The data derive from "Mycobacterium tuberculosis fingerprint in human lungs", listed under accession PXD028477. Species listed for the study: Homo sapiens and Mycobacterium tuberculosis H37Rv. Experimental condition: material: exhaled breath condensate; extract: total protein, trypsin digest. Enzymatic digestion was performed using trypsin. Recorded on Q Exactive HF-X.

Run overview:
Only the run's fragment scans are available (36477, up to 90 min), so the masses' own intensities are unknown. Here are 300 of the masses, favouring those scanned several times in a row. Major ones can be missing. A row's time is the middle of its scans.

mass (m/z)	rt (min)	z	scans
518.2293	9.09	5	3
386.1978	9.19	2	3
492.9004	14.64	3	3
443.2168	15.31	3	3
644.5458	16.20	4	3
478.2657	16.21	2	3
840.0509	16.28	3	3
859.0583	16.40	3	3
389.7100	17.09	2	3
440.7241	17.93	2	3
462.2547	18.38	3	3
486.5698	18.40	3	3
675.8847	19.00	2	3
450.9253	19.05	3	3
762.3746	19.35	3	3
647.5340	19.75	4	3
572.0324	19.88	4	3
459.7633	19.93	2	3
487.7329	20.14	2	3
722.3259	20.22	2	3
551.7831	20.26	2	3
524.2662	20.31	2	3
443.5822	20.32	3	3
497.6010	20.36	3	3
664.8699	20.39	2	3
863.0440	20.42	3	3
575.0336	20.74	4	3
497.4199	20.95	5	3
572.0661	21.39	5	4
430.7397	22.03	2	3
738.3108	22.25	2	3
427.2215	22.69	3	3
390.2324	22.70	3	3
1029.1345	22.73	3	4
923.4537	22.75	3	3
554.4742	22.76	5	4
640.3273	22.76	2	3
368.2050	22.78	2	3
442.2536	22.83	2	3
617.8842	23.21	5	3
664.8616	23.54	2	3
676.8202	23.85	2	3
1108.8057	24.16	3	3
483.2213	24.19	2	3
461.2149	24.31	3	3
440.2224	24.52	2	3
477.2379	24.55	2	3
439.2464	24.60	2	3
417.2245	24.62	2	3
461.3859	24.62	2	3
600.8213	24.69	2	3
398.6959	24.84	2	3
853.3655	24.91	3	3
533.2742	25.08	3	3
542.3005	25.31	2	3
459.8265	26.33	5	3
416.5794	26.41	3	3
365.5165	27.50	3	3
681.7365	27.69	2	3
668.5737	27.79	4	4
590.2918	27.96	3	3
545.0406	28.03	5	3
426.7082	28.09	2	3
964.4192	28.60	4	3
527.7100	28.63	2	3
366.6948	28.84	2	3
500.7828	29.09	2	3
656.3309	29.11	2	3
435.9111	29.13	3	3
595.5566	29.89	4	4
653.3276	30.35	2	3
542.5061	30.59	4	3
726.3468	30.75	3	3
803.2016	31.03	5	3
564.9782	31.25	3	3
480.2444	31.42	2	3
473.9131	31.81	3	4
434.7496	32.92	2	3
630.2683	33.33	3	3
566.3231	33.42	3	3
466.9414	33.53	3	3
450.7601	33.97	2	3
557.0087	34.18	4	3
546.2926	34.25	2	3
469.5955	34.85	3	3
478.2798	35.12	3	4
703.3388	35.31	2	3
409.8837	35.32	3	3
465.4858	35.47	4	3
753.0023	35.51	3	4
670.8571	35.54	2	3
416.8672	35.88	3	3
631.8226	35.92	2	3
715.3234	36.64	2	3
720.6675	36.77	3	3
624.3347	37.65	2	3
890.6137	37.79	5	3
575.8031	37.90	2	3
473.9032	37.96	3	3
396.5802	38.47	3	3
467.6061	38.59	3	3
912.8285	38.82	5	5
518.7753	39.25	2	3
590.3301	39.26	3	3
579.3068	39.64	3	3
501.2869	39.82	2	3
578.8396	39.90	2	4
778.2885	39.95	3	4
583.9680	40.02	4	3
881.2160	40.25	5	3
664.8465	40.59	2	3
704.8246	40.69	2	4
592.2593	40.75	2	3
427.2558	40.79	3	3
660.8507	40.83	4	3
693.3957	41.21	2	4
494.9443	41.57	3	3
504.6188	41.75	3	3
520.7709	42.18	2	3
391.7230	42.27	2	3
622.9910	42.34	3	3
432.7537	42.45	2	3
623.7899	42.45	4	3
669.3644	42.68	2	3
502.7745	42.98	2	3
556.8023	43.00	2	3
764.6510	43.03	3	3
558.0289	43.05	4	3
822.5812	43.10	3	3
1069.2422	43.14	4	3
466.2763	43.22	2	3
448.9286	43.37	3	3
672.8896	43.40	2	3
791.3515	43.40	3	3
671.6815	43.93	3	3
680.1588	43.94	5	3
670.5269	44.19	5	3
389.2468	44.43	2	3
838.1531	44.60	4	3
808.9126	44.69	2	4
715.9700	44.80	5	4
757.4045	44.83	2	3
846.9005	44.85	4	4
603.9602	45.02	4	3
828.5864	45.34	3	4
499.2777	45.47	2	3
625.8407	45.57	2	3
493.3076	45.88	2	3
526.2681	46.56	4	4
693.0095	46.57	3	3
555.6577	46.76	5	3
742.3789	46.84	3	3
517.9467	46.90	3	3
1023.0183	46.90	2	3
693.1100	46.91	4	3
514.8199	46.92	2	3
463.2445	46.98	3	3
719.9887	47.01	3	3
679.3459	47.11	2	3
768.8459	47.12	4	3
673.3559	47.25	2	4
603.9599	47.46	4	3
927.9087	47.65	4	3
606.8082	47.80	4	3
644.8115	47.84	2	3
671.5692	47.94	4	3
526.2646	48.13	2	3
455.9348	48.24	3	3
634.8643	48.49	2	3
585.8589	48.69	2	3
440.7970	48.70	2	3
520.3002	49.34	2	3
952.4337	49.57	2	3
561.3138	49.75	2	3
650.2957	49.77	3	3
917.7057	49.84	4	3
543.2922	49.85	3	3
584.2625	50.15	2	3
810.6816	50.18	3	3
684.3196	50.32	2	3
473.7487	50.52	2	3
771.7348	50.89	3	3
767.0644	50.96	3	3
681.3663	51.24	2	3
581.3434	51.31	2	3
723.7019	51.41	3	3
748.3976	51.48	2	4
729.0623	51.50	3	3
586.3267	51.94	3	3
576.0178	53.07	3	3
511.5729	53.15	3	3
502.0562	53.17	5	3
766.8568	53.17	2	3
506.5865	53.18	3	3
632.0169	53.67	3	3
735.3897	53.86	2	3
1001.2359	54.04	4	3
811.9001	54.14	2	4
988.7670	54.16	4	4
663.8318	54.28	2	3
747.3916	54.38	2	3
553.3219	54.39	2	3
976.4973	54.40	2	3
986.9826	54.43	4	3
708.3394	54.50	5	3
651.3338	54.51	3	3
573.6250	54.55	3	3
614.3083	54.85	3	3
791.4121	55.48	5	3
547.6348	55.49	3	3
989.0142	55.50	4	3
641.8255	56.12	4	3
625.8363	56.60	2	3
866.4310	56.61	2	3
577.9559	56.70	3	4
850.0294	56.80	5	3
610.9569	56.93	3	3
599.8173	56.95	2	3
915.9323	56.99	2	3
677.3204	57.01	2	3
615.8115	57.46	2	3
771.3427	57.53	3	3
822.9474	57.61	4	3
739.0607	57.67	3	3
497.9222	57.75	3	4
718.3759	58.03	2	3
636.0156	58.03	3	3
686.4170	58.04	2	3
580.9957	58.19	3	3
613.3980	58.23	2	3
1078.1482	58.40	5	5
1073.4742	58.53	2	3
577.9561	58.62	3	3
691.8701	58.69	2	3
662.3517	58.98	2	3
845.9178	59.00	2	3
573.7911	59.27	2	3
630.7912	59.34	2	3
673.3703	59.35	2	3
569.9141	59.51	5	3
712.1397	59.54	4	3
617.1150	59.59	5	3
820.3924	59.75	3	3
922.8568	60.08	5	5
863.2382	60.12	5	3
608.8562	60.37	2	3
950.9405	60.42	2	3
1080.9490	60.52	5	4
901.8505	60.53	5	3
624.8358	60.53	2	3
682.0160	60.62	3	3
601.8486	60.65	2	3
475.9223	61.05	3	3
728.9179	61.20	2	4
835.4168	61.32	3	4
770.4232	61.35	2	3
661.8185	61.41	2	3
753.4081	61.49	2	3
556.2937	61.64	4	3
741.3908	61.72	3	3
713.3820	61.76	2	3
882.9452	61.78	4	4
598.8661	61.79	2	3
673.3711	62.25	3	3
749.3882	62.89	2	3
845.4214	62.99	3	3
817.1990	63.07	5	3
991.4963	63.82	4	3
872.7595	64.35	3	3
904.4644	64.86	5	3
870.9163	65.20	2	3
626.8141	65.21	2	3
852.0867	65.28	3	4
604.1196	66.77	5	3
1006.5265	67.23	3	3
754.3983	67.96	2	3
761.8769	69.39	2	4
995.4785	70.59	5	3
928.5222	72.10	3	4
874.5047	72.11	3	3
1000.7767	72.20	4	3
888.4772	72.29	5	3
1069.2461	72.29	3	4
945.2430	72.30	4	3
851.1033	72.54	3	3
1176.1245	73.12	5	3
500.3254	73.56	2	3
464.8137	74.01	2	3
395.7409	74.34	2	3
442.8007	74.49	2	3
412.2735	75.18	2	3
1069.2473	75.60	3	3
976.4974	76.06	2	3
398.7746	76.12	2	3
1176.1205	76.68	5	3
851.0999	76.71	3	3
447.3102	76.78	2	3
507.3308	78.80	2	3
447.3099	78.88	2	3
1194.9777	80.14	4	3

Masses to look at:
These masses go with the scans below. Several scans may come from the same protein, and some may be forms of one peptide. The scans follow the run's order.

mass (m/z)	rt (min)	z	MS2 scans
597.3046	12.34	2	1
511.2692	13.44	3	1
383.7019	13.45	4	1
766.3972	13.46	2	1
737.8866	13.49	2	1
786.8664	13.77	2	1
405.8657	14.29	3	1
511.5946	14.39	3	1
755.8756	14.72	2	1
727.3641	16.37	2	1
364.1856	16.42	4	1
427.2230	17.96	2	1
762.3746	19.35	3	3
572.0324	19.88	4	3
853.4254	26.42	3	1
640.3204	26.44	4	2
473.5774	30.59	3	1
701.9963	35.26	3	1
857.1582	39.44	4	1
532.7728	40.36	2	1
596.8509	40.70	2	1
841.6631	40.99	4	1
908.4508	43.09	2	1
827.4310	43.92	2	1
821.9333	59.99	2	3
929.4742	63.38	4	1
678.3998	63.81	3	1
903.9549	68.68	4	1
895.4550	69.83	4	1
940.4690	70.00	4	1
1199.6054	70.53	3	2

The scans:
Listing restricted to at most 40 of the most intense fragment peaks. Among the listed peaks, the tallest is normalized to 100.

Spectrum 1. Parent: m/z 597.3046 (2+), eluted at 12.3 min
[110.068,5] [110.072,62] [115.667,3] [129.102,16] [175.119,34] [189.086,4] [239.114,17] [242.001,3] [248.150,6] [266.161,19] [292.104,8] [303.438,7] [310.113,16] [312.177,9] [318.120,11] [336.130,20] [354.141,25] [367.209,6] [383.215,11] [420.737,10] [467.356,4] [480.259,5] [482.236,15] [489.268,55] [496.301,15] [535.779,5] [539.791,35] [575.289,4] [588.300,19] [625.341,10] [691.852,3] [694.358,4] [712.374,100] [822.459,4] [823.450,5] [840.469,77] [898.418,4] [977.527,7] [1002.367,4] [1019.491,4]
Peptide candidates:
- DTHKSEIAHR (0.99)
Peak annotations:
712.374  y6
840.469  y7
110.072  imm H
489.268  y8++
539.791  y9++
175.119  y1
354.141  b3
336.130  b3-H2O
588.300  precursor-H2O++
266.161  int. HK
239.114  int. TH
496.301  y4
482.236  b4
383.215  y3
420.737  y7++
625.341  y5
312.177  y2
977.527  y8
367.209  int. THK
823.450  y7-NH3
480.259  y8-H2O++
822.459  y7-H2O
694.358  y6-H2O
1019.491  b9
189.086  a2

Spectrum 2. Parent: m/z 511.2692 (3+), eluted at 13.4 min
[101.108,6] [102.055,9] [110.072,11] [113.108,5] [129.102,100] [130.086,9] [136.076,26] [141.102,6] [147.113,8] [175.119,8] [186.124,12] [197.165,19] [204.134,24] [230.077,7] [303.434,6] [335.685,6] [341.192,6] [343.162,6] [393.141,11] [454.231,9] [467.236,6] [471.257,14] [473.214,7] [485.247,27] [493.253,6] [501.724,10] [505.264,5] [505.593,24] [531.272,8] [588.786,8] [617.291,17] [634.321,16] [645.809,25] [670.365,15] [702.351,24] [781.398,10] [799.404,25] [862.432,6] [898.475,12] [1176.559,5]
Peptide candidates:
- KINDYVEK(cam)GSHGK (0.75)
- other (0.25)
Peak annotations:
129.102  y1-H2O
485.247  y5
136.076  imm Y
799.404  y7
645.809  y11++
505.593  precursor-NH3+++
702.351  y12++
204.134  y2
617.291  b5-NH3
634.321  b5
670.365  y6
471.257  b4
186.124  y2-H2O
898.475  y8
393.141  int. NDY
110.072  imm H
781.398  y7-H2O
102.055  imm E
130.086  y1-NH3
454.231  b4-NH3
531.272  y9++
147.113  y1
588.786  y10++
230.077  int. ND
335.685  y6++
101.108  a1
341.192  y3
467.236  y5-H2O
862.432  b7
343.162  int. IND
1176.559  y10
505.264  precursor-H2O+++

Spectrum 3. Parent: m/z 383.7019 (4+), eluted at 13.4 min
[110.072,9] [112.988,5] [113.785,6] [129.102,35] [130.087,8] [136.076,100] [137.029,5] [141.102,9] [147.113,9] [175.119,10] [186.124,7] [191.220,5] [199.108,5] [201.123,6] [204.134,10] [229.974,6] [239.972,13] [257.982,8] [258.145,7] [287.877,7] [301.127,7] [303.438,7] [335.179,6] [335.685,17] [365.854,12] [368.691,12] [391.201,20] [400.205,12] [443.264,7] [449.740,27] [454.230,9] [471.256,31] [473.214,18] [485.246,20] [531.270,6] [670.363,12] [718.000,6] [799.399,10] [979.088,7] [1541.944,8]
Peptide candidates:
- KINDYVEK(cam)GSHGK (0.70)
- KINDYVEKGSH(cam)GK (0.05)
- other (0.25)
Same sequence; the site is what is uncertain.
Peak annotations (best match):
136.076  imm Y
129.102  y1-H2O
471.256  b4
449.740  y8++
485.246  y5
391.201  y7-H2O++
335.685  y6++
670.363  y6
400.205  y7++
204.134  y2
799.399  y7
110.072  imm H
147.113  y1
454.230  b4-NH3
130.087  y1-NH3
186.124  y2-H2O
443.264  a4
531.270  y9++

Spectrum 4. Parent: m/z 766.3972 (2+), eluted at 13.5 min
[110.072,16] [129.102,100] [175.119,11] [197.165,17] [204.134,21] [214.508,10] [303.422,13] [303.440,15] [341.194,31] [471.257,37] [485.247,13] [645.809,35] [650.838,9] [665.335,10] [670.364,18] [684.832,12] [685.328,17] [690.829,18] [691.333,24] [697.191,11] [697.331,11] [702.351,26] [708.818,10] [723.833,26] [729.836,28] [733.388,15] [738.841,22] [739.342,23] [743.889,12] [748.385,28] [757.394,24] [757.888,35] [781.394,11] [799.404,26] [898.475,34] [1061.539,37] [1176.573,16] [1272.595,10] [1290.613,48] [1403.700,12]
Peptide candidates:
- KINDYVEK(cam)GSHGK (0.75)
- other (0.25)
Peak annotations:
129.102  y1-H2O
1290.613  y11
471.257  b4
1061.539  y9
757.888  precursor-NH3++
645.809  y11++
898.475  y8
341.194  y3
702.351  y12++
799.404  y7
757.394  precursor-H2O++
204.134  y2
670.364  y6
685.328  b12-NH3++ M+1
1176.573  y10
110.072  imm H
733.388  b6
485.247  y5
684.832  b12-NH3++
1403.700  y12
781.394  y7-H2O
1272.595  y11-H2O

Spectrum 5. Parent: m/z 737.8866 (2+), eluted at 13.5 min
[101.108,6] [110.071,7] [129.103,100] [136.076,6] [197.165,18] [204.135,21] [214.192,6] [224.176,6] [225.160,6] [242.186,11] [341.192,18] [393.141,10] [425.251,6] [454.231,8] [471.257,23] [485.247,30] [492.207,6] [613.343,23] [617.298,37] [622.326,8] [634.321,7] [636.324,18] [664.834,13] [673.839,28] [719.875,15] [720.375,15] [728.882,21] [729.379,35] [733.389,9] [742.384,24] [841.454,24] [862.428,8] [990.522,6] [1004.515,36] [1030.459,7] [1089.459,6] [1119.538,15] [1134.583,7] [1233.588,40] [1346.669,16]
Peptide candidates:
- KINDYVEKGSHGK (0.99)
Peak annotations:
129.103  y1-H2O
1233.588  y11
617.298  y11++
1004.515  y9
729.379  precursor-NH3++
485.247  y5
673.839  y12++
742.384  y7
841.454  y8
471.257  b4
613.343  y6
204.135  y2
728.882  precursor-H2O++
636.324  b11++
341.192  y3
1346.669  y12
1119.538  y10
664.834  b12++
242.186  b2
393.141  int. NDY
733.389  b6
454.231  b4-NH3
862.428  b7
110.071  imm H
1134.583  b10
634.321  b5
136.076  imm Y
225.160  b2-NH3
101.108  a1
214.192  a2
492.207  int. NDYV
224.176  b2-H2O
990.522  b8

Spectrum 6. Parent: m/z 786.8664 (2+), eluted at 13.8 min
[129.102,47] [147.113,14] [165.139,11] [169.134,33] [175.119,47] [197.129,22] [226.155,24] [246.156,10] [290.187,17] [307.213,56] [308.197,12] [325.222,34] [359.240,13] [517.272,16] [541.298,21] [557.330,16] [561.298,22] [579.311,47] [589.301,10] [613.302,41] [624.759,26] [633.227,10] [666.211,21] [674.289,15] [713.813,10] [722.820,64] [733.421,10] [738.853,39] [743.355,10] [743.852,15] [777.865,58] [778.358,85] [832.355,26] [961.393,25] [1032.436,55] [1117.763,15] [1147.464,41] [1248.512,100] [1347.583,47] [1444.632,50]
Peptide candidates:
- KPVTDAENC(cys)HLAR (0.85)
- other (0.15)
Peak annotations:
1248.512  y10
778.358  precursor-NH3++
722.820  y12++
777.865  precursor-H2O++
307.213  b3-H2O
1032.436  y8
1444.632  y12
175.119  y1
1347.583  y11
1147.464  y9
325.222  b3
169.134  int. PV-CO
832.355  y6
624.759  y10++
961.393  y7
226.155  b2
197.129  int. PV
541.298  b5
674.289  y11++
359.240  y3
308.197  b3-NH3
246.156  y2
713.813  y12-H2O++

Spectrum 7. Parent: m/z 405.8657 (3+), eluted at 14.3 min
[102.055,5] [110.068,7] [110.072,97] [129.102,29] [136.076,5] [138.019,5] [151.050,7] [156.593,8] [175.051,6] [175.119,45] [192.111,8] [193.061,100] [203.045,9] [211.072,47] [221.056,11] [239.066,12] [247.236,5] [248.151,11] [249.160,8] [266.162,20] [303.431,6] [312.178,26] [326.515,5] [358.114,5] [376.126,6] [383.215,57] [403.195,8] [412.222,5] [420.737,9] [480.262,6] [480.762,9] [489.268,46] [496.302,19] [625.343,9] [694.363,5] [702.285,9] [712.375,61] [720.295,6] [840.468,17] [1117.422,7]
Against scan 1, this peptide measures about 21.98 Da heavier. Recurring here: scan 1's y2, y3, y4, y5, y6, y7, y7++ and y8++. Shifted by that mass: scan 1's b3 to 376.126.
Peptide candidates:
- DTHKSEIAHR with a sodium ion in place of a proton (+21.982 Da); the site is not settled (0.90)
Peak annotations:
110.072  imm H
712.375  y6
383.215  y3
211.072  a2
489.268  y8++
175.119  y1
312.178  y2
266.162  int. HK
496.302  y4
840.468  y7
239.066  b2
221.056  b2-H2O
702.285  b6-H2O
625.343  y5
420.737  y7++
192.111  y3++
156.593  y2++
720.295  b6
480.262  y8-H2O++
376.126  b3
326.515  y8+++
102.055  imm E
694.363  y6-H2O
358.114  b3-H2O
412.222  y7-NH3++

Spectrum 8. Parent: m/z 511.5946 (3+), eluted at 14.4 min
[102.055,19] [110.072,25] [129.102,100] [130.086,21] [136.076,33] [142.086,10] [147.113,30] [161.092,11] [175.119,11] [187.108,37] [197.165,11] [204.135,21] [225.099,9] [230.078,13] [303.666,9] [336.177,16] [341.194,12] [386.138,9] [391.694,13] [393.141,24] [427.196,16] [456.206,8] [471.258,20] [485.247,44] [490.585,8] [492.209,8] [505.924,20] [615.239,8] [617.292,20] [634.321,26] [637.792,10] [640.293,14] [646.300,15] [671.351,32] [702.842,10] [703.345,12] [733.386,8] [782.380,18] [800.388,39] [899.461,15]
Relative to scan 5, the neutral mass is about 58.00 Da heavier. Shared peaks include scan 5's b4, b5, b6, y2, y3 and y5. Moved by the same mass, divided by the ion's charge: scan 5's y6 to 671.351, y7 to 800.388, y8 to 899.461, y11++ to 646.300, y12++ to 702.842.
Peptide candidates:
- KINDYVEK(cm)GSHGK (0.75)
- other (0.25)
Peak annotations:
129.102  y1-H2O
485.247  y5
800.388  y7
187.108  y2-NH3
136.076  imm Y
671.351  y6
147.113  y1
634.321  b5
110.072  imm H
393.141  int. NDY
204.135  y2
130.086  y1-NH3
505.924  precursor-NH3+++
471.258  b4
617.292  b5-NH3
102.055  imm E
782.380  y7-H2O
336.177  y6++
646.300  y11++
899.461  y8
230.078  int. ND
391.694  y7-H2O++
703.345  y12++ M+1
341.194  y3
702.842  y12++
637.792  y11-NH3++
225.099  int. SH
733.386  b6
492.209  int. NDYV

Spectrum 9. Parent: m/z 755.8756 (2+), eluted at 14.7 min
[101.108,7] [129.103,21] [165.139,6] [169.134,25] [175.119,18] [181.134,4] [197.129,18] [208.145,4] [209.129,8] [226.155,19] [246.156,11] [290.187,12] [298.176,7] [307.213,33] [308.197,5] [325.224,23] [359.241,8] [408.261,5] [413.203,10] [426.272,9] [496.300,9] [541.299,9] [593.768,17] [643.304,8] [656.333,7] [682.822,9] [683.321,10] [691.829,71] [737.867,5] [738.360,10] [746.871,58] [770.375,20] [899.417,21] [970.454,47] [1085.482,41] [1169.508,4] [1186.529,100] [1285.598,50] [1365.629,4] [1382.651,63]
Relative to scan 6, this peptide measures about 61.98 Da lighter. Recurring here: scan 6's b2, b3, b5, y1, y2 and y3. Shifted by that mass: that scan's y6 to 770.375, y7 to 899.417, y8 to 970.454, y9 to 1085.482, y10 to 1186.529.
Peptide candidates:
- KPVTDAENC(cam)HLAR (0.99)
Peak annotations:
1186.529  y10
691.829  y12++
1382.651  y12
746.871  precursor-H2O++
1285.598  y11
970.454  y8
1085.482  y9
307.213  b3-H2O
169.134  int. PV-CO
325.224  b3
899.417  y7
770.375  y6
226.155  b2
175.119  y1
197.129  int. PV
593.768  y10++
246.156  y2
683.321  y12-NH3++
413.203  int. PVTD
682.822  y12-H2O++
496.300  y4
426.272  b4
541.299  b5
209.129  b2-NH3
359.241  y3
643.304  y11++
298.176  int. PVT
101.108  a1
656.333  y5
408.261  b4-H2O
308.197  b3-NH3
1169.508  y10-NH3
1365.629  y12-NH3
208.145  b2-H2O

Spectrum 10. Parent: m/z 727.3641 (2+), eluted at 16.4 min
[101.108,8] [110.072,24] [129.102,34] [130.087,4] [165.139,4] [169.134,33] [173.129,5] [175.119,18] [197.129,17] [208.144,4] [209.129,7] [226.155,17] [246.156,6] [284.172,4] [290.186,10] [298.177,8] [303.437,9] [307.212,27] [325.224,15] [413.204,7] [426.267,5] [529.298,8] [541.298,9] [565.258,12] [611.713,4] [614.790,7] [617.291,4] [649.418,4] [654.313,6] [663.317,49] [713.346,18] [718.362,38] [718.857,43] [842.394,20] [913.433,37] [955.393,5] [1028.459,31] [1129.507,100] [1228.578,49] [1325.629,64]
Compared with scan 9, this peptide measures about 57.02 Da lighter. The peaks in common include that scan's b2, b3, b4, b5, y1 and y2. Shifted by that mass: that scan's y6 to 713.346, y7 to 842.394, y8 to 913.433, y9 to 1028.459, y10 to 1129.507.
Peptide candidates:
- KPVTDAENCHLAR (0.99)
Peak annotations:
1129.507  y10
1325.629  y12
1228.578  y11
663.317  y12++
718.857  precursor-NH3++
718.362  precursor-H2O++
913.433  y8
169.134  int. PV-CO
1028.459  y9
307.212  b3-H2O
110.072  imm H
842.394  y7
713.346  y6
175.119  y1
226.155  b2
197.129  int. PV
325.224  b3
565.258  y10++
541.298  b5
101.108  a1
298.177  int. PVT
413.204  int. PVTD
209.129  b2-NH3
614.790  y11++
654.313  y12-H2O++
246.156  y2
426.267  b4
208.144  b2-H2O

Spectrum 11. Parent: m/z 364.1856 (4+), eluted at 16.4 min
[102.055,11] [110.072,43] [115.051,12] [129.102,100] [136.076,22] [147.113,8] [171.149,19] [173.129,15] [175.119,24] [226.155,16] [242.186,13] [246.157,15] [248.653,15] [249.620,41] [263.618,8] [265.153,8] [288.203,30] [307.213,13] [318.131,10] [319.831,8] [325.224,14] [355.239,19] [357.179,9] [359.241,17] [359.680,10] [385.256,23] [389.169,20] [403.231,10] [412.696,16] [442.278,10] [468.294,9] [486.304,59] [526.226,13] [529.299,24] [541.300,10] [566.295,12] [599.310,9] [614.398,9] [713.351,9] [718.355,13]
Same neutral mass as scan 10, at another charge and at about the same time. Shared peaks include that scan's b2, b3, b5, y1, y2 and y6.
Peptide candidates:
- KPVTDAENCHLAR (0.99)
Peak annotations:
110.072  imm H
175.119  y1
359.241  y3
226.155  b2
412.696  y7-H2O++
248.653  y4++
246.157  y2
325.224  b3
307.213  b3-H2O
102.055  imm E
541.300  b5
359.680  precursor-H2O++++
713.351  y6
357.179  y6++
599.310  y5

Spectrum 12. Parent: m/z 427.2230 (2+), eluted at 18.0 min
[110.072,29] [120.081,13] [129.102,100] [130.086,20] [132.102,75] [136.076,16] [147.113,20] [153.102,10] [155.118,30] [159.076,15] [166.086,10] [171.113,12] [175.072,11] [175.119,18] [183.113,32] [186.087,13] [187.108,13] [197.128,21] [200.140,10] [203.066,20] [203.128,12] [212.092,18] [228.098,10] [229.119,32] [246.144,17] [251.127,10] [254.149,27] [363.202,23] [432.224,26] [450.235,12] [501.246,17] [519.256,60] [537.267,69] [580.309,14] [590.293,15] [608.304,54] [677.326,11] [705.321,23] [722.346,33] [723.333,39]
Peptide candidates:
- KYASSANL (0.99)
Peak annotations:
132.102  y1
537.267  b5
519.256  b5-H2O
608.304  b6
722.346  b7
229.119  y2-NH3
432.224  b4-H2O
705.321  b7-NH3
363.202  b3
246.144  y2
136.076  imm Y
159.076  int. AS
590.293  b6-H2O
580.309  a6
186.087  int. AN
450.235  b4
175.072  int. SS

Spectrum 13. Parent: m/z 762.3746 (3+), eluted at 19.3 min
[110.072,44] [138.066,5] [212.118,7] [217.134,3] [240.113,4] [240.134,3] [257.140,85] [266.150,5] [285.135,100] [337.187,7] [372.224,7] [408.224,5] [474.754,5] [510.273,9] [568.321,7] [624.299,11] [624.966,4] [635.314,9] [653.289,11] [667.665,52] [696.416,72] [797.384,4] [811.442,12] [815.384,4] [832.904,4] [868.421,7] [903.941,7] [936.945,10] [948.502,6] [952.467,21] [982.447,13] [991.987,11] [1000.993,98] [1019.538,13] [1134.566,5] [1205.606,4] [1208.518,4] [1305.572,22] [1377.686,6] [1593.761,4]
Peptide candidates:
- HFPPAAATDTAADAHDPARPGAK (0.99)
Peak annotations:
285.135  b2
1000.993  y21++
257.140  a2
696.416  y7
667.665  y21+++
110.072  imm H
952.467  y20++
1019.538  y10
811.442  y8
991.987  y21-H2O++
635.314  y20+++
510.273  y10++
372.224  y4
337.187  int. PPAA
868.421  y18++
903.941  y19++
948.502  y9
1377.686  y14
408.224  int. PPAAA
1134.566  y11
474.754  y9++
266.150  int. PPA
1205.606  y12
797.384  y16++
832.904  y17++
1593.761  y16
240.134  int. PAA

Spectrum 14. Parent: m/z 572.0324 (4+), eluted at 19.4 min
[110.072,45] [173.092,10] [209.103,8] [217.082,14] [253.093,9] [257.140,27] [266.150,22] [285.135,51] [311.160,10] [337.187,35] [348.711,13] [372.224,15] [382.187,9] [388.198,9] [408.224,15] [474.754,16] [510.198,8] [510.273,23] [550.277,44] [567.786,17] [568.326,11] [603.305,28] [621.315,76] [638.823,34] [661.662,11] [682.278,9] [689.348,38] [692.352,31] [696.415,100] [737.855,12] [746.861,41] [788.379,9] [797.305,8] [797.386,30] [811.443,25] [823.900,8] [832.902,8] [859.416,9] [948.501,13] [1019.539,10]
The same neutral mass as scan 13, at another charge and at about the same time. The peaks in common include scan 13's y7, y8, y9, y9++, y10, y10++, y16++ and y17++.
Peptide candidates:
- HFPPAAATDTAADAHDPARPGAK (0.99)
Peak annotations:
696.415  y7
621.315  b6
285.135  b2
110.072  imm H
550.277  b5
746.861  y15++
689.348  y14++
337.187  int. PPAA
638.823  y13++
692.352  b7
797.386  y16++
603.305  y12++
257.140  a2
811.443  y8
510.273  y10++
266.150  int. PPA
567.786  y11++
474.754  y9++
372.224  y4
408.224  int. PPAAA
217.082  int. TD
948.501  y9
348.711  y7++
737.855  y15-H2O++
1019.539  y10
311.160  b6++
173.092  int. AT
253.093  int. HD
788.379  y16-H2O++
859.416  y18-H2O++
382.187  b3
388.198  b8-H2O++
209.103  int. AH
832.902  y17++
823.900  y17-H2O++

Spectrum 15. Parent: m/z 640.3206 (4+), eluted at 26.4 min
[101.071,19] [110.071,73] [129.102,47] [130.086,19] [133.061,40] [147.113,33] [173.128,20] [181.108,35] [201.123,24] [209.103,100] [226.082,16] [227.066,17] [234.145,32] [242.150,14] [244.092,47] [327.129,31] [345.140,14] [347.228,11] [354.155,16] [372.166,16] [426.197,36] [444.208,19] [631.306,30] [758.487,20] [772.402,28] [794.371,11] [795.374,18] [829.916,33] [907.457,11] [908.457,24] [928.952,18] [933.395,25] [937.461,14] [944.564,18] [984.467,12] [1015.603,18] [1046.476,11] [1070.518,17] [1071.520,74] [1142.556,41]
Peptide candidates:
- DQTVIQNTDGNNNEAWAK(cam)NLKK (0.20)
- DQTVIQNTDGNNNEAWAKNLK(cam)K (0.20)
- other (0.60)
Same sequence; the site is what is uncertain.
Peak annotations (best match):
244.092  b2
129.102  y1-H2O
426.197  b4-H2O
147.113  y1
829.916  y14++
327.129  b3-H2O
772.402  y13++
758.487  y6
444.208  b4
130.086  y1-NH3
101.071  imm Q
944.564  y7
928.952  y16-NH3++
1015.603  y8
227.066  b2-NH3
226.082  b2-H2O
345.140  b3
937.461  y16++

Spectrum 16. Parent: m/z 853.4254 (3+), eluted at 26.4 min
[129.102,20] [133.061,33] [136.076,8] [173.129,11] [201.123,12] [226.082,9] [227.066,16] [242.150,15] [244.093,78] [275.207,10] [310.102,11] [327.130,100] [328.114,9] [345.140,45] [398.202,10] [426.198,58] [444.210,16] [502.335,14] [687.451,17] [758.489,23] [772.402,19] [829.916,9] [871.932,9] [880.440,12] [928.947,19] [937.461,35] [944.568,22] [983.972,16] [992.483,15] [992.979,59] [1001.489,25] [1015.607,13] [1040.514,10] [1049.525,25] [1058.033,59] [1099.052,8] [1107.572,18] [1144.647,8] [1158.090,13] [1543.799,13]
Peptide candidates:
- DQTVIQNTDGNNNEAWAK(cam)NLKK (0.90)
Peak annotations:
327.130  b3-H2O
244.093  b2
992.979  y17-NH3++
1058.033  y18++
426.198  b4-H2O
345.140  b3
937.461  y16++
1049.525  y18-NH3++
1001.489  y17++
758.489  y6
944.568  y7
129.102  y1-H2O
772.402  y13++
928.947  y16-NH3++
1107.572  y19++
687.451  y5
227.066  b2-NH3
444.210  b4
992.483  y17-H2O++
242.150  int. IQ
502.335  y4
1158.090  y20++
1015.607  y8
1543.799  y13
880.440  y15++
201.123  int. TV
173.129  int. TV-CO
275.207  y2
829.916  y14++
226.082  b2-H2O
328.114  b3-NH3
871.932  y15-NH3++
1099.052  y19-NH3++
1144.647  y9

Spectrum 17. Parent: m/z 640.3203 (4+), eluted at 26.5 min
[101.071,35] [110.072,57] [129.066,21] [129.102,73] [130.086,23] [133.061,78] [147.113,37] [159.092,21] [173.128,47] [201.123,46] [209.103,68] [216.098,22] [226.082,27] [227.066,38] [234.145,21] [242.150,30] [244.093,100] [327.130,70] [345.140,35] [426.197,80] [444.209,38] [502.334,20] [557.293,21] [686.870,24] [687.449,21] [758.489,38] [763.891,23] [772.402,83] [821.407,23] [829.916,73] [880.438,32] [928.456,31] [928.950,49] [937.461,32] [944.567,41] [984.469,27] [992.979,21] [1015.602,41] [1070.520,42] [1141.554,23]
Same neutral mass as scan 16, in a different charge state and at about the same time. The peaks in common include that scan's y5, y6, y7, y8, y13++, y14++, y15++ and y16++.
Peptide candidates:
- DQTVIQNTDGNNNEAWAK(cam)NLKK (0.85)
- other (0.15)
Peak annotations:
244.093  b2
772.402  y13++
426.197  b4-H2O
829.916  y14++
129.102  y1-H2O
327.130  b3-H2O
928.950  y16-NH3++
173.128  int. TV-CO
201.123  int. TV
944.567  y7
1015.602  y8
444.209  b4
758.489  y6
227.066  b2-NH3
147.113  y1
101.071  imm Q
345.140  b3
880.438  y15++
937.461  y16++
928.456  y16-H2O++
242.150  int. IQ
226.082  b2-H2O
686.870  y11++
130.086  y1-NH3
821.407  y14-NH3++
763.891  y13-NH3++
216.098  a2
992.979  y17-NH3++
159.092  imm W
687.449  y5
557.293  b5
502.334  y4

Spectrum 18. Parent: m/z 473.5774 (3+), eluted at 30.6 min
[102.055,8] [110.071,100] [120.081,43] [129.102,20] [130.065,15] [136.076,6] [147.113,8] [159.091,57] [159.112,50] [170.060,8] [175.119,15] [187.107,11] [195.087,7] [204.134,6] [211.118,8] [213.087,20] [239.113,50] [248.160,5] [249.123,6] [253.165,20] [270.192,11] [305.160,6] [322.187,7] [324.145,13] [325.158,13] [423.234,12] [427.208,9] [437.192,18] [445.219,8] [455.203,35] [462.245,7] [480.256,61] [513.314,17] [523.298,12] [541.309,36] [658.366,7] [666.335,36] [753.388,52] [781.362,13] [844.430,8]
Peptide candidates:
- LSSLSSLGDSAPER (0.60)
- other (0.40)
Protein: Rho guanine nucleotide exchange factor 11 (ARHGEF11, O15085), if the peptide is right
Peak annotations:
175.119  y1
844.430  y8
102.055  imm E

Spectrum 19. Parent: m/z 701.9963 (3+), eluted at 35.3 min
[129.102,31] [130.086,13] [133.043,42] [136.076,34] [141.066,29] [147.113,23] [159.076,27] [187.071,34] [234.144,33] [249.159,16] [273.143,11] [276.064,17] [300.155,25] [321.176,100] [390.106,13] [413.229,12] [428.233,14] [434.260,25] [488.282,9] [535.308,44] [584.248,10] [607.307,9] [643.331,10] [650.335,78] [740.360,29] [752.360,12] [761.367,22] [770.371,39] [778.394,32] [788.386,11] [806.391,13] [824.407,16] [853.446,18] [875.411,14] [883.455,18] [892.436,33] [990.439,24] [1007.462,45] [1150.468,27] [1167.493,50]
Peptide candidates:
- ADLAK(hex)YIC(cam)DNQDTISSK (0.90)
Peak annotations:
321.176  y3
650.335  y6
1167.493  y10
1007.462  y9
535.308  y5
133.043  imm C(cam)
136.076  imm Y
187.071  b2
892.436  y8
234.144  y2
778.394  y7
129.102  y1-H2O
1150.468  y10-NH3
159.076  a2
300.155  b3
434.260  y4
990.439  y9-NH3
147.113  y1
761.367  y7-NH3
276.064  int. C(cam)D
824.407  b6
875.411  y8-NH3
390.106  int. C(cam)DN
806.391  b6-H2O
130.086  y1-NH3
584.248  y10++
643.331  b5-H2O

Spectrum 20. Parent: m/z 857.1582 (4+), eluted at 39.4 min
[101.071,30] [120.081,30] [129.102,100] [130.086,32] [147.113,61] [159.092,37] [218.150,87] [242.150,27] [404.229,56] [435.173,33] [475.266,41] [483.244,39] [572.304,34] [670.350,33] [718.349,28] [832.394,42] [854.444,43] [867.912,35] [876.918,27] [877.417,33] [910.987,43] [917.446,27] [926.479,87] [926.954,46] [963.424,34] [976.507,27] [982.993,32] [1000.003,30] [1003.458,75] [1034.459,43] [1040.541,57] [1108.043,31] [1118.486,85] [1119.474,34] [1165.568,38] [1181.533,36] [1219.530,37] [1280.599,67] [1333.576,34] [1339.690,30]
Peptide candidates:
- C(cys)LVEKGDVAFVKDQTVIQNTDGNNNEAWAK (0.85)
- other (0.15)
Peak annotations:
129.102  y1-H2O
218.150  y2
1118.486  y10
1003.458  y9
1280.599  b11
147.113  y1
404.229  y3
1034.459  b9
832.394  y7
475.266  y4
159.092  imm W
1219.530  y11
1181.533  b10
867.912  b15-H2O++
1333.576  y12
963.424  b8
877.417  b15++ M+1
435.173  b3
130.086  y1-NH3
982.993  b17++
120.081  imm F
101.071  imm Q
718.349  y6
917.446  b16-H2O++
876.918  b15++
242.150  int. IQ

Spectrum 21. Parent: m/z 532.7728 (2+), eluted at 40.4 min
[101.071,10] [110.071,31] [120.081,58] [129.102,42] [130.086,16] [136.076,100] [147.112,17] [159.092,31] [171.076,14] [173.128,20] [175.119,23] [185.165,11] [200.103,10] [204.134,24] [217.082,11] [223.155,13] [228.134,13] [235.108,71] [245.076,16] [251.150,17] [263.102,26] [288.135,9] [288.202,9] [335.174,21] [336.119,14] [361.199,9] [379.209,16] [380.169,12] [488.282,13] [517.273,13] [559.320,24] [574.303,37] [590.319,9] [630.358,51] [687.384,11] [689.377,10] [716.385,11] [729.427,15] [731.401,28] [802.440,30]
Peptide candidates:
- DFATAAAELR (0.99)
Protein: Immunoglobulin superfamily DCC subclass member 4 (IGDCC4, Q8TDY8)
Peak annotations:
235.108  a2
120.081  imm F
630.358  y6
802.440  y8
731.401  y7
263.102  b2
559.320  y5
175.119  y1
488.282  y4
288.202  y2

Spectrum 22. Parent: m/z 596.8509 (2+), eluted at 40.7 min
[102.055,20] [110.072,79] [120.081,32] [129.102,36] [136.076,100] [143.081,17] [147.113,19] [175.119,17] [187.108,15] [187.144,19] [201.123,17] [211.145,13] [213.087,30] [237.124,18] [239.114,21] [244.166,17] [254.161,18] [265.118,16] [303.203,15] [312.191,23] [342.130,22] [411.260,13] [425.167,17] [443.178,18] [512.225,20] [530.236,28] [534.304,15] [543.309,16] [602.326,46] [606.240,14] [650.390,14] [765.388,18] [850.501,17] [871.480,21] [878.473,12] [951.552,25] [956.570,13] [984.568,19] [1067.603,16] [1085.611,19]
Peptide candidates:
- AAVTSLFAK(cm)VK (0.70)
- other (0.30)
Peak annotations:
129.102  y1-H2O
120.081  imm F
951.552  y8
147.113  y1
850.501  y7
143.081  b2
543.309  b6
650.390  y5

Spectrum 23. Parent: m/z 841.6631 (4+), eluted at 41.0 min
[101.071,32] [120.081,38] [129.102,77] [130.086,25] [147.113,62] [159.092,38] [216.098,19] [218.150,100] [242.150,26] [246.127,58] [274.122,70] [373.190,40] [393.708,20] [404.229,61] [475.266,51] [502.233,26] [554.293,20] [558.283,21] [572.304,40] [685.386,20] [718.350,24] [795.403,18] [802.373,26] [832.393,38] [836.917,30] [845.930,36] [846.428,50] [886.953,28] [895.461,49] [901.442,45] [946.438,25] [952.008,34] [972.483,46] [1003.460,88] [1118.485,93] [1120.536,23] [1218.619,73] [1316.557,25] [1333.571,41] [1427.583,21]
Compared with scan 20, the neutral mass is about 61.98 Da lighter. The peaks in common include that scan's y2, y3, y4, y6, y7, y9, y10 and y12. Shifted by that mass, divided by the ion's charge: that scan's b3 to 373.190, b8 to 901.442, b9 to 972.483, b11 to 1218.619, b15++ to 845.930.
Peptide candidates:
- C(cam)LVEKGDVAFVKDQTVIQNTDGNNNEAWAK (0.99)
Peak annotations:
218.150  y2
1118.485  y10
1003.460  y9
129.102  y1-H2O
1218.619  b11
274.122  b2
147.113  y1
404.229  y3
246.127  a2
475.266  y4
846.428  b15++ M+1
895.461  b16++
972.483  b9
901.442  b8
1333.571  y12
373.190  b3
120.081  imm F
832.393  y7
159.092  imm W
845.930  b15++
952.008  b17++
101.071  imm Q
836.917  b15-H2O++
886.953  b16-NH3++
242.150  int. IQ
502.233  b4
802.373  b7
1316.557  y12-NH3
130.086  y1-NH3
946.438  y8
718.350  y6
216.098  int. NT
795.403  b14++

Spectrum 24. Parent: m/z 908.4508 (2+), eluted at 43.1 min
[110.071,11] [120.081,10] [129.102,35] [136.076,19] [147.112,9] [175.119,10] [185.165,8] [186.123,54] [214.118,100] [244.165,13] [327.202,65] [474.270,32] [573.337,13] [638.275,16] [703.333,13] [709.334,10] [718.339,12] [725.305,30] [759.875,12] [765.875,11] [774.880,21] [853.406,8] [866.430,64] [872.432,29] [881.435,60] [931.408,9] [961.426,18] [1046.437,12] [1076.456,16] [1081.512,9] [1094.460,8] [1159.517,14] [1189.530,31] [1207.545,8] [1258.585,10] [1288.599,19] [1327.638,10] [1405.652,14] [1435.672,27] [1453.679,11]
Peptide candidates: no peptide assigned

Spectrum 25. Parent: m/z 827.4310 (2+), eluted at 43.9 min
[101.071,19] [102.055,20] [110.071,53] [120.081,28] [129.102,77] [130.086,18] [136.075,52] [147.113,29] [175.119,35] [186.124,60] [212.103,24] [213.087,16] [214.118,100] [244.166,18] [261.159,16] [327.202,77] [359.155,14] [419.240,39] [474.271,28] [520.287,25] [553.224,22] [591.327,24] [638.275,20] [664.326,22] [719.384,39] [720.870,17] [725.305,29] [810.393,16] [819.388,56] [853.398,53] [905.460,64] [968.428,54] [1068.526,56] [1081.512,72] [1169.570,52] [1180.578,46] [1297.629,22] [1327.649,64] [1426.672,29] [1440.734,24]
Peptide candidates:
- NVIFVIDKSGSMMGR (0.99)
Peak annotations:
214.118  b2
327.202  b3
1081.512  y10
1327.649  y12
186.124  a2
968.428  y9
853.398  y8
1180.578  y11
175.119  y1
725.305  y7
474.271  b4
120.081  imm F
1440.734  y13
664.326  y12++
638.275  y6
720.870  y13++
261.159  int. IF
Looks chimeric with: QTEQTYWQATPFR, 2+, precursor 828.39. Ions: b3 359.155, y3 419.240, y4 520.287, y5 591.327, y6 719.384, y7 905.460, y8 1068.526, y9 1169.570, y10 1297.629, y11 1426.672

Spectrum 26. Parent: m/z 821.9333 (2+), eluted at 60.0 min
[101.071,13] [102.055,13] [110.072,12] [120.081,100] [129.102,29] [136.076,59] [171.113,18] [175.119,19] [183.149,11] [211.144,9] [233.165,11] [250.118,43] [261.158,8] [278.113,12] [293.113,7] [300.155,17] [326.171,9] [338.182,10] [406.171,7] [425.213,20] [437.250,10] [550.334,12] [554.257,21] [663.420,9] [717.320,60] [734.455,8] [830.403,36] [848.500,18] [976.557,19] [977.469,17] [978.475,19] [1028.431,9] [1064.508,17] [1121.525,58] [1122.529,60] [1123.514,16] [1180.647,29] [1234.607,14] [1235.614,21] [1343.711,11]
Peptide candidates:
- LGEYGFQNALIVRY (0.99)
Peak annotations:
120.081  imm F
136.076  imm Y
1180.647  y10
976.557  y8
848.500  y7
171.113  b2
300.155  b3
102.055  imm E
101.071  imm Q
550.334  y4
1343.711  y11
437.250  y3
338.182  y2
663.420  y5
734.455  y6

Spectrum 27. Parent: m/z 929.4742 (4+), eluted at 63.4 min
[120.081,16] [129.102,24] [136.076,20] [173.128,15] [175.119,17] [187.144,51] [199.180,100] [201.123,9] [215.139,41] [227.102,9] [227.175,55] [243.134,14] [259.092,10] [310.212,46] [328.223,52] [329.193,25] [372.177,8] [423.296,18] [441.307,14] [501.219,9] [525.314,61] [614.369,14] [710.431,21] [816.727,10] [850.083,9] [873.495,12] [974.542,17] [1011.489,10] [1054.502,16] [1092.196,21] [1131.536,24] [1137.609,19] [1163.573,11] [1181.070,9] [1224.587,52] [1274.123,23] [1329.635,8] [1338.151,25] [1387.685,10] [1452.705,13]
Peptide candidates:
- IITILEEEVQVSVCGLYTYGKPVPGRVTM(ox)NMCR (0.35)
- IITILEEEVQVSVCGLYTYGKPVP(ox)GRVTMNMCR (0.35)
- IITILEEEVQVSVCGLYTYGKPVPGRVTMNM(ox)CR (0.15)
- other (0.15)
Same sequence; the site is what is uncertain.
Peak annotations (best match):
199.180  a2
227.175  b2
328.223  b3
1224.587  y22++
187.144  int. IT-CO
310.212  b3-H2O
215.139  int. IT
1338.151  y24++
1131.536  y20++
1274.123  y23++
1092.196  y29+++
136.076  imm Y
423.296  b4-H2O
175.119  y1
1054.502  y28+++
173.128  int. VT-CO
243.134  int. LE
441.307  b4
1163.573  y31+++
816.727  y22+++
1011.489  y27+++
1387.685  y25++
259.092  int. EE
201.123  int. VT
1181.070  y21++
501.219  int. LEEE
1329.635  y24-NH3++
372.177  int. LEE

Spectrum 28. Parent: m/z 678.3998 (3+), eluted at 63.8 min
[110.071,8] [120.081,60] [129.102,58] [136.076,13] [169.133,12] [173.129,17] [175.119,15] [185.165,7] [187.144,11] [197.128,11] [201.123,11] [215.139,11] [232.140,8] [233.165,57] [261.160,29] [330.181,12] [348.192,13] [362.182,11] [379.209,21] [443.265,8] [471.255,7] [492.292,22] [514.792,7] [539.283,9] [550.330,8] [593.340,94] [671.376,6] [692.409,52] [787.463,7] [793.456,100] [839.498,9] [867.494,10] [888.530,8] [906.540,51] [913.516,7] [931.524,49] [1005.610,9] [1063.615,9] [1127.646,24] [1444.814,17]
Peptide candidates:
- LFSLKPTSGPVLTVTLFGR (0.99)
Peak annotations:
793.456  y7
593.340  y5
120.081  imm F
233.165  a2
692.409  y6
906.540  y8
931.524  b9
261.160  b2
1127.646  b11
492.292  y4
379.209  y3
1444.814  y14
173.129  int. SL-CO
175.119  y1
348.192  b3
169.133  int. PV-CO
330.181  b3-H2O
197.128  int. PV
215.139  int. LT
362.182  y3-NH3
201.123  int. SL
187.144  int. LT-CO
1005.610  y9
539.283  int. PTSGPV
443.265  b4-H2O
888.530  y8-H2O
232.140  y2
787.463  b7
514.792  b10++
913.516  b9-H2O

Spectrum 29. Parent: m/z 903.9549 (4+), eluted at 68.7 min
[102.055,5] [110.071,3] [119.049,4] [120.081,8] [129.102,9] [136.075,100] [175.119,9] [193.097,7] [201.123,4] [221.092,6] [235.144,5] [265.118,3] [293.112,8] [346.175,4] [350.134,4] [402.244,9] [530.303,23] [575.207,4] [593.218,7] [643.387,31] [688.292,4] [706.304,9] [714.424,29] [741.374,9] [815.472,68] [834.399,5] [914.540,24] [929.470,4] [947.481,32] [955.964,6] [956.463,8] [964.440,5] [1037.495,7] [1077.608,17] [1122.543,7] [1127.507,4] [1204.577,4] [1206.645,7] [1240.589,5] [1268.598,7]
Peptide candidates:
- DSADGFLKIPSKM(ox)DFELYLGYEYVTALQNLR (0.99)
Peak annotations:
136.075  imm Y
815.472  y7
947.481  b9
643.387  y5
714.424  y6
914.540  y8
530.303  y4
1077.608  y9
402.244  y3
706.304  b7
175.119  y1
956.463  b17++ M+1
120.081  imm F
293.112  int. YE
593.218  b6
193.097  int. GY-CO
1206.645  y10
1268.598  b22++
1122.543  b20++
1037.495  b18++
955.964  b17++
221.092  int. GY
102.055  imm E
834.399  b8
929.470  b9-H2O
350.134  int. GYE
201.123  int. VT
688.292  b7-H2O
575.207  b6-H2O
265.118  int. YE-CO

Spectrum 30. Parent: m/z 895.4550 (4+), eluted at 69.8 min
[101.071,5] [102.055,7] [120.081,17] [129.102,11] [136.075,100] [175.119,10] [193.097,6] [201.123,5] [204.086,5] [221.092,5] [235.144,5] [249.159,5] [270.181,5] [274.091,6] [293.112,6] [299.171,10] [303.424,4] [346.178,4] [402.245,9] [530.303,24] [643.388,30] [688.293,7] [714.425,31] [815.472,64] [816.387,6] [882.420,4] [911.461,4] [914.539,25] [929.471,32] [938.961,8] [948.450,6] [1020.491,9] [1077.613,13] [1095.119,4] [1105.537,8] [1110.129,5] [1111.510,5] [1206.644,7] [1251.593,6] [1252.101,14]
Peptide candidates:
- D(-h2o)SADGFLKIPSKMDFELYLGYEYVTALQNLR (0.35)
- DSAD(-h2o)GFLKIPSKMDFELYLGYEYVTALQNLR (0.35)
- DS(-h2o)ADGFLKIPSKMDFELYLGYEYVTALQNLR (0.20)
- other (0.10)
Same sequence; the site is what is uncertain.
Peak annotations (best match):
136.075  imm Y
815.472  y7
929.471  b9
714.425  y6
643.388  y5
914.539  y8
530.303  y4
120.081  imm F
1252.101  b22++ M+1
1077.613  y9
175.119  y1
402.245  y3
1020.491  b18++
938.961  b17++
1105.537  b20++
102.055  imm E
688.293  b7
1206.644  y10
1251.593  b22++
293.112  int. YE
816.387  b8
193.097  int. GY-CO
101.071  imm Q
221.092  int. GY
201.123  int. VT
882.420  b16++
911.461  b9-H2O

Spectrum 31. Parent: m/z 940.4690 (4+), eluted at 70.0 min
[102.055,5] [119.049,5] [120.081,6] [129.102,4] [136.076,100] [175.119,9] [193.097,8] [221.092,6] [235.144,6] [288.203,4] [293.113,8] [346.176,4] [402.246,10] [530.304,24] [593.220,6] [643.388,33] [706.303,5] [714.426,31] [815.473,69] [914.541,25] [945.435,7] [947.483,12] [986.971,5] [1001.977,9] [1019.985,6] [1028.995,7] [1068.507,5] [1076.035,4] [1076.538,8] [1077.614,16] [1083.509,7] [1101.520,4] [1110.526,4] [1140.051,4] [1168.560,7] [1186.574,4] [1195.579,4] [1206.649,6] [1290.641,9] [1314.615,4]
Against scan 29, the neutral mass is about 146.06 Da heavier. The peaks in common include scan 29's y3, y4, y5, y6, y7, y8, y9 and y10. Shifted by that mass, divided by the ion's charge: scan 29's b17++ to 1028.995, b18++ to 1110.526, b20++ to 1195.579.
Peptide candidates:
- DSADGFLKIPSK(hex)MDFELYLGYEYVTALQNLR (0.70)
- DSADGFLK(hex)IPSKMDFELYLGYEYVTALQNLR (0.05)
- other (0.25)
Same sequence; the site is what is uncertain.
Peak annotations (best match):
136.076  imm Y
815.473  y7
643.388  y5
714.426  y6
914.541  y8
530.304  y4
1077.614  y9
947.483  b9
402.246  y3
175.119  y1
193.097  int. GY-CO
293.113  int. YE
1028.995  b17++
221.092  int. GY
1019.985  b17-H2O++
120.081  imm F
1206.649  y10
593.220  b6
706.303  b7
102.055  imm E
1101.520  b18-H2O++
288.203  y2
1110.526  b18++
1186.574  b20-H2O++
1195.579  b20++

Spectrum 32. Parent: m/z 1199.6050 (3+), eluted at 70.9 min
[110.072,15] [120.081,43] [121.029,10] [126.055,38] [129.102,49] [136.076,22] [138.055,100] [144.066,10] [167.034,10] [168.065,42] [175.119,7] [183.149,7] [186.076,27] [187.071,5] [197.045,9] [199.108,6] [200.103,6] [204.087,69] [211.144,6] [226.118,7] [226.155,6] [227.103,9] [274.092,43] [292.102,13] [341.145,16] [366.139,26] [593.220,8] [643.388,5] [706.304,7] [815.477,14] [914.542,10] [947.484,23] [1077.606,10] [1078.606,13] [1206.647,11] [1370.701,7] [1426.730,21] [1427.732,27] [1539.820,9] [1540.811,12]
Against scan 29, the neutral mass is about 16.00 Da lighter. Recurring here: that scan's b7, b9, y1, y5, y7, y8, y9 and y10.
Peptide candidates:
- DSADGFLKIPSKMDFELYLGYEYVTALQNLR (0.90)
Peak annotations:
120.081  imm F
1427.732  y12 M+1
947.484  b9
136.076  imm Y
1426.730  y12
815.477  y7
1078.606  y9 M+1
1540.811  y13 M+1
1206.647  y10
914.542  y8
1077.606  y9
1539.820  y13
593.220  b6
175.119  y1
706.304  b7
643.388  y5

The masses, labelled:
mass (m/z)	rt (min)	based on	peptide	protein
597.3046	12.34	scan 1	DTHKSEIAHR	-
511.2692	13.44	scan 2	KINDYVEK(cam)GSHGK (uncertain)	-
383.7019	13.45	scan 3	KINDYVEK(cam)GSHGK (uncertain)	-
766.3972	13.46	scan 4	KINDYVEK(cam)GSHGK (uncertain)	-
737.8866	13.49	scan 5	KINDYVEKGSHGK	-
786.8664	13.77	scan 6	KPVTDAENC(cys)HLAR	-
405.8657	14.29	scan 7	DTHKSEIAHR with a sodium ion in place of a proton (+21.982 Da); the site is not settled	-
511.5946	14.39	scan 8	KINDYVEK(cm)GSHGK (uncertain)	-
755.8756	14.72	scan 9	KPVTDAENC(cam)HLAR	-
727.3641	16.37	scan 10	KPVTDAENCHLAR	-
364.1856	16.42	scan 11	KPVTDAENCHLAR	-
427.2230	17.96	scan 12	KYASSANL	-
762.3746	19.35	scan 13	HFPPAAATDTAADAHDPARPGAK	-
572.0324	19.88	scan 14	HFPPAAATDTAADAHDPARPGAK	-
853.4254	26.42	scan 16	DQTVIQNTDGNNNEAWAK(cam)NLKK	-
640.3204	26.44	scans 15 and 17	DQTVIQNTDGNNNEAWAK(cam)NLKK	-
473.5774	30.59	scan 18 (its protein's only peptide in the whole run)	LSSLSSLGDSAPER (uncertain)	ARHGEF11, if the peptide is right (rests on one peptide)
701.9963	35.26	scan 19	ADLAK(hex)YIC(cam)DNQDTISSK	-
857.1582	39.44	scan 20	C(cys)LVEKGDVAFVKDQTVIQNTDGNNNEAWAK	-
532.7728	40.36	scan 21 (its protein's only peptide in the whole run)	DFATAAAELR	IGDCC4 (rests on one peptide)
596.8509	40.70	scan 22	AAVTSLFAK(cm)VK (uncertain)	-
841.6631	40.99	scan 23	C(cam)LVEKGDVAFVKDQTVIQNTDGNNNEAWAK	-
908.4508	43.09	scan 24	not assigned	-
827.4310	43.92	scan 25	NVIFVIDKSGSMMGR	-
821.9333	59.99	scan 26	LGEYGFQNALIVRY	-
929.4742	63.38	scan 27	IITILEEEVQVSVCGLYTYGKPVPGRVTM(ox)NMCR (site uncertain)	-
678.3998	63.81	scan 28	LFSLKPTSGPVLTVTLFGR	-
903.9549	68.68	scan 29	DSADGFLKIPSKM(ox)DFELYLGYEYVTALQNLR	-
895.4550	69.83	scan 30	D(-h2o)SADGFLKIPSKMDFELYLGYEYVTALQNLR (site uncertain)	-
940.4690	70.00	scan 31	DSADGFLKIPSK(hex)MDFELYLGYEYVTALQNLR (uncertain)	-
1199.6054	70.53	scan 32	DSADGFLKIPSKMDFELYLGYEYVTALQNLR	-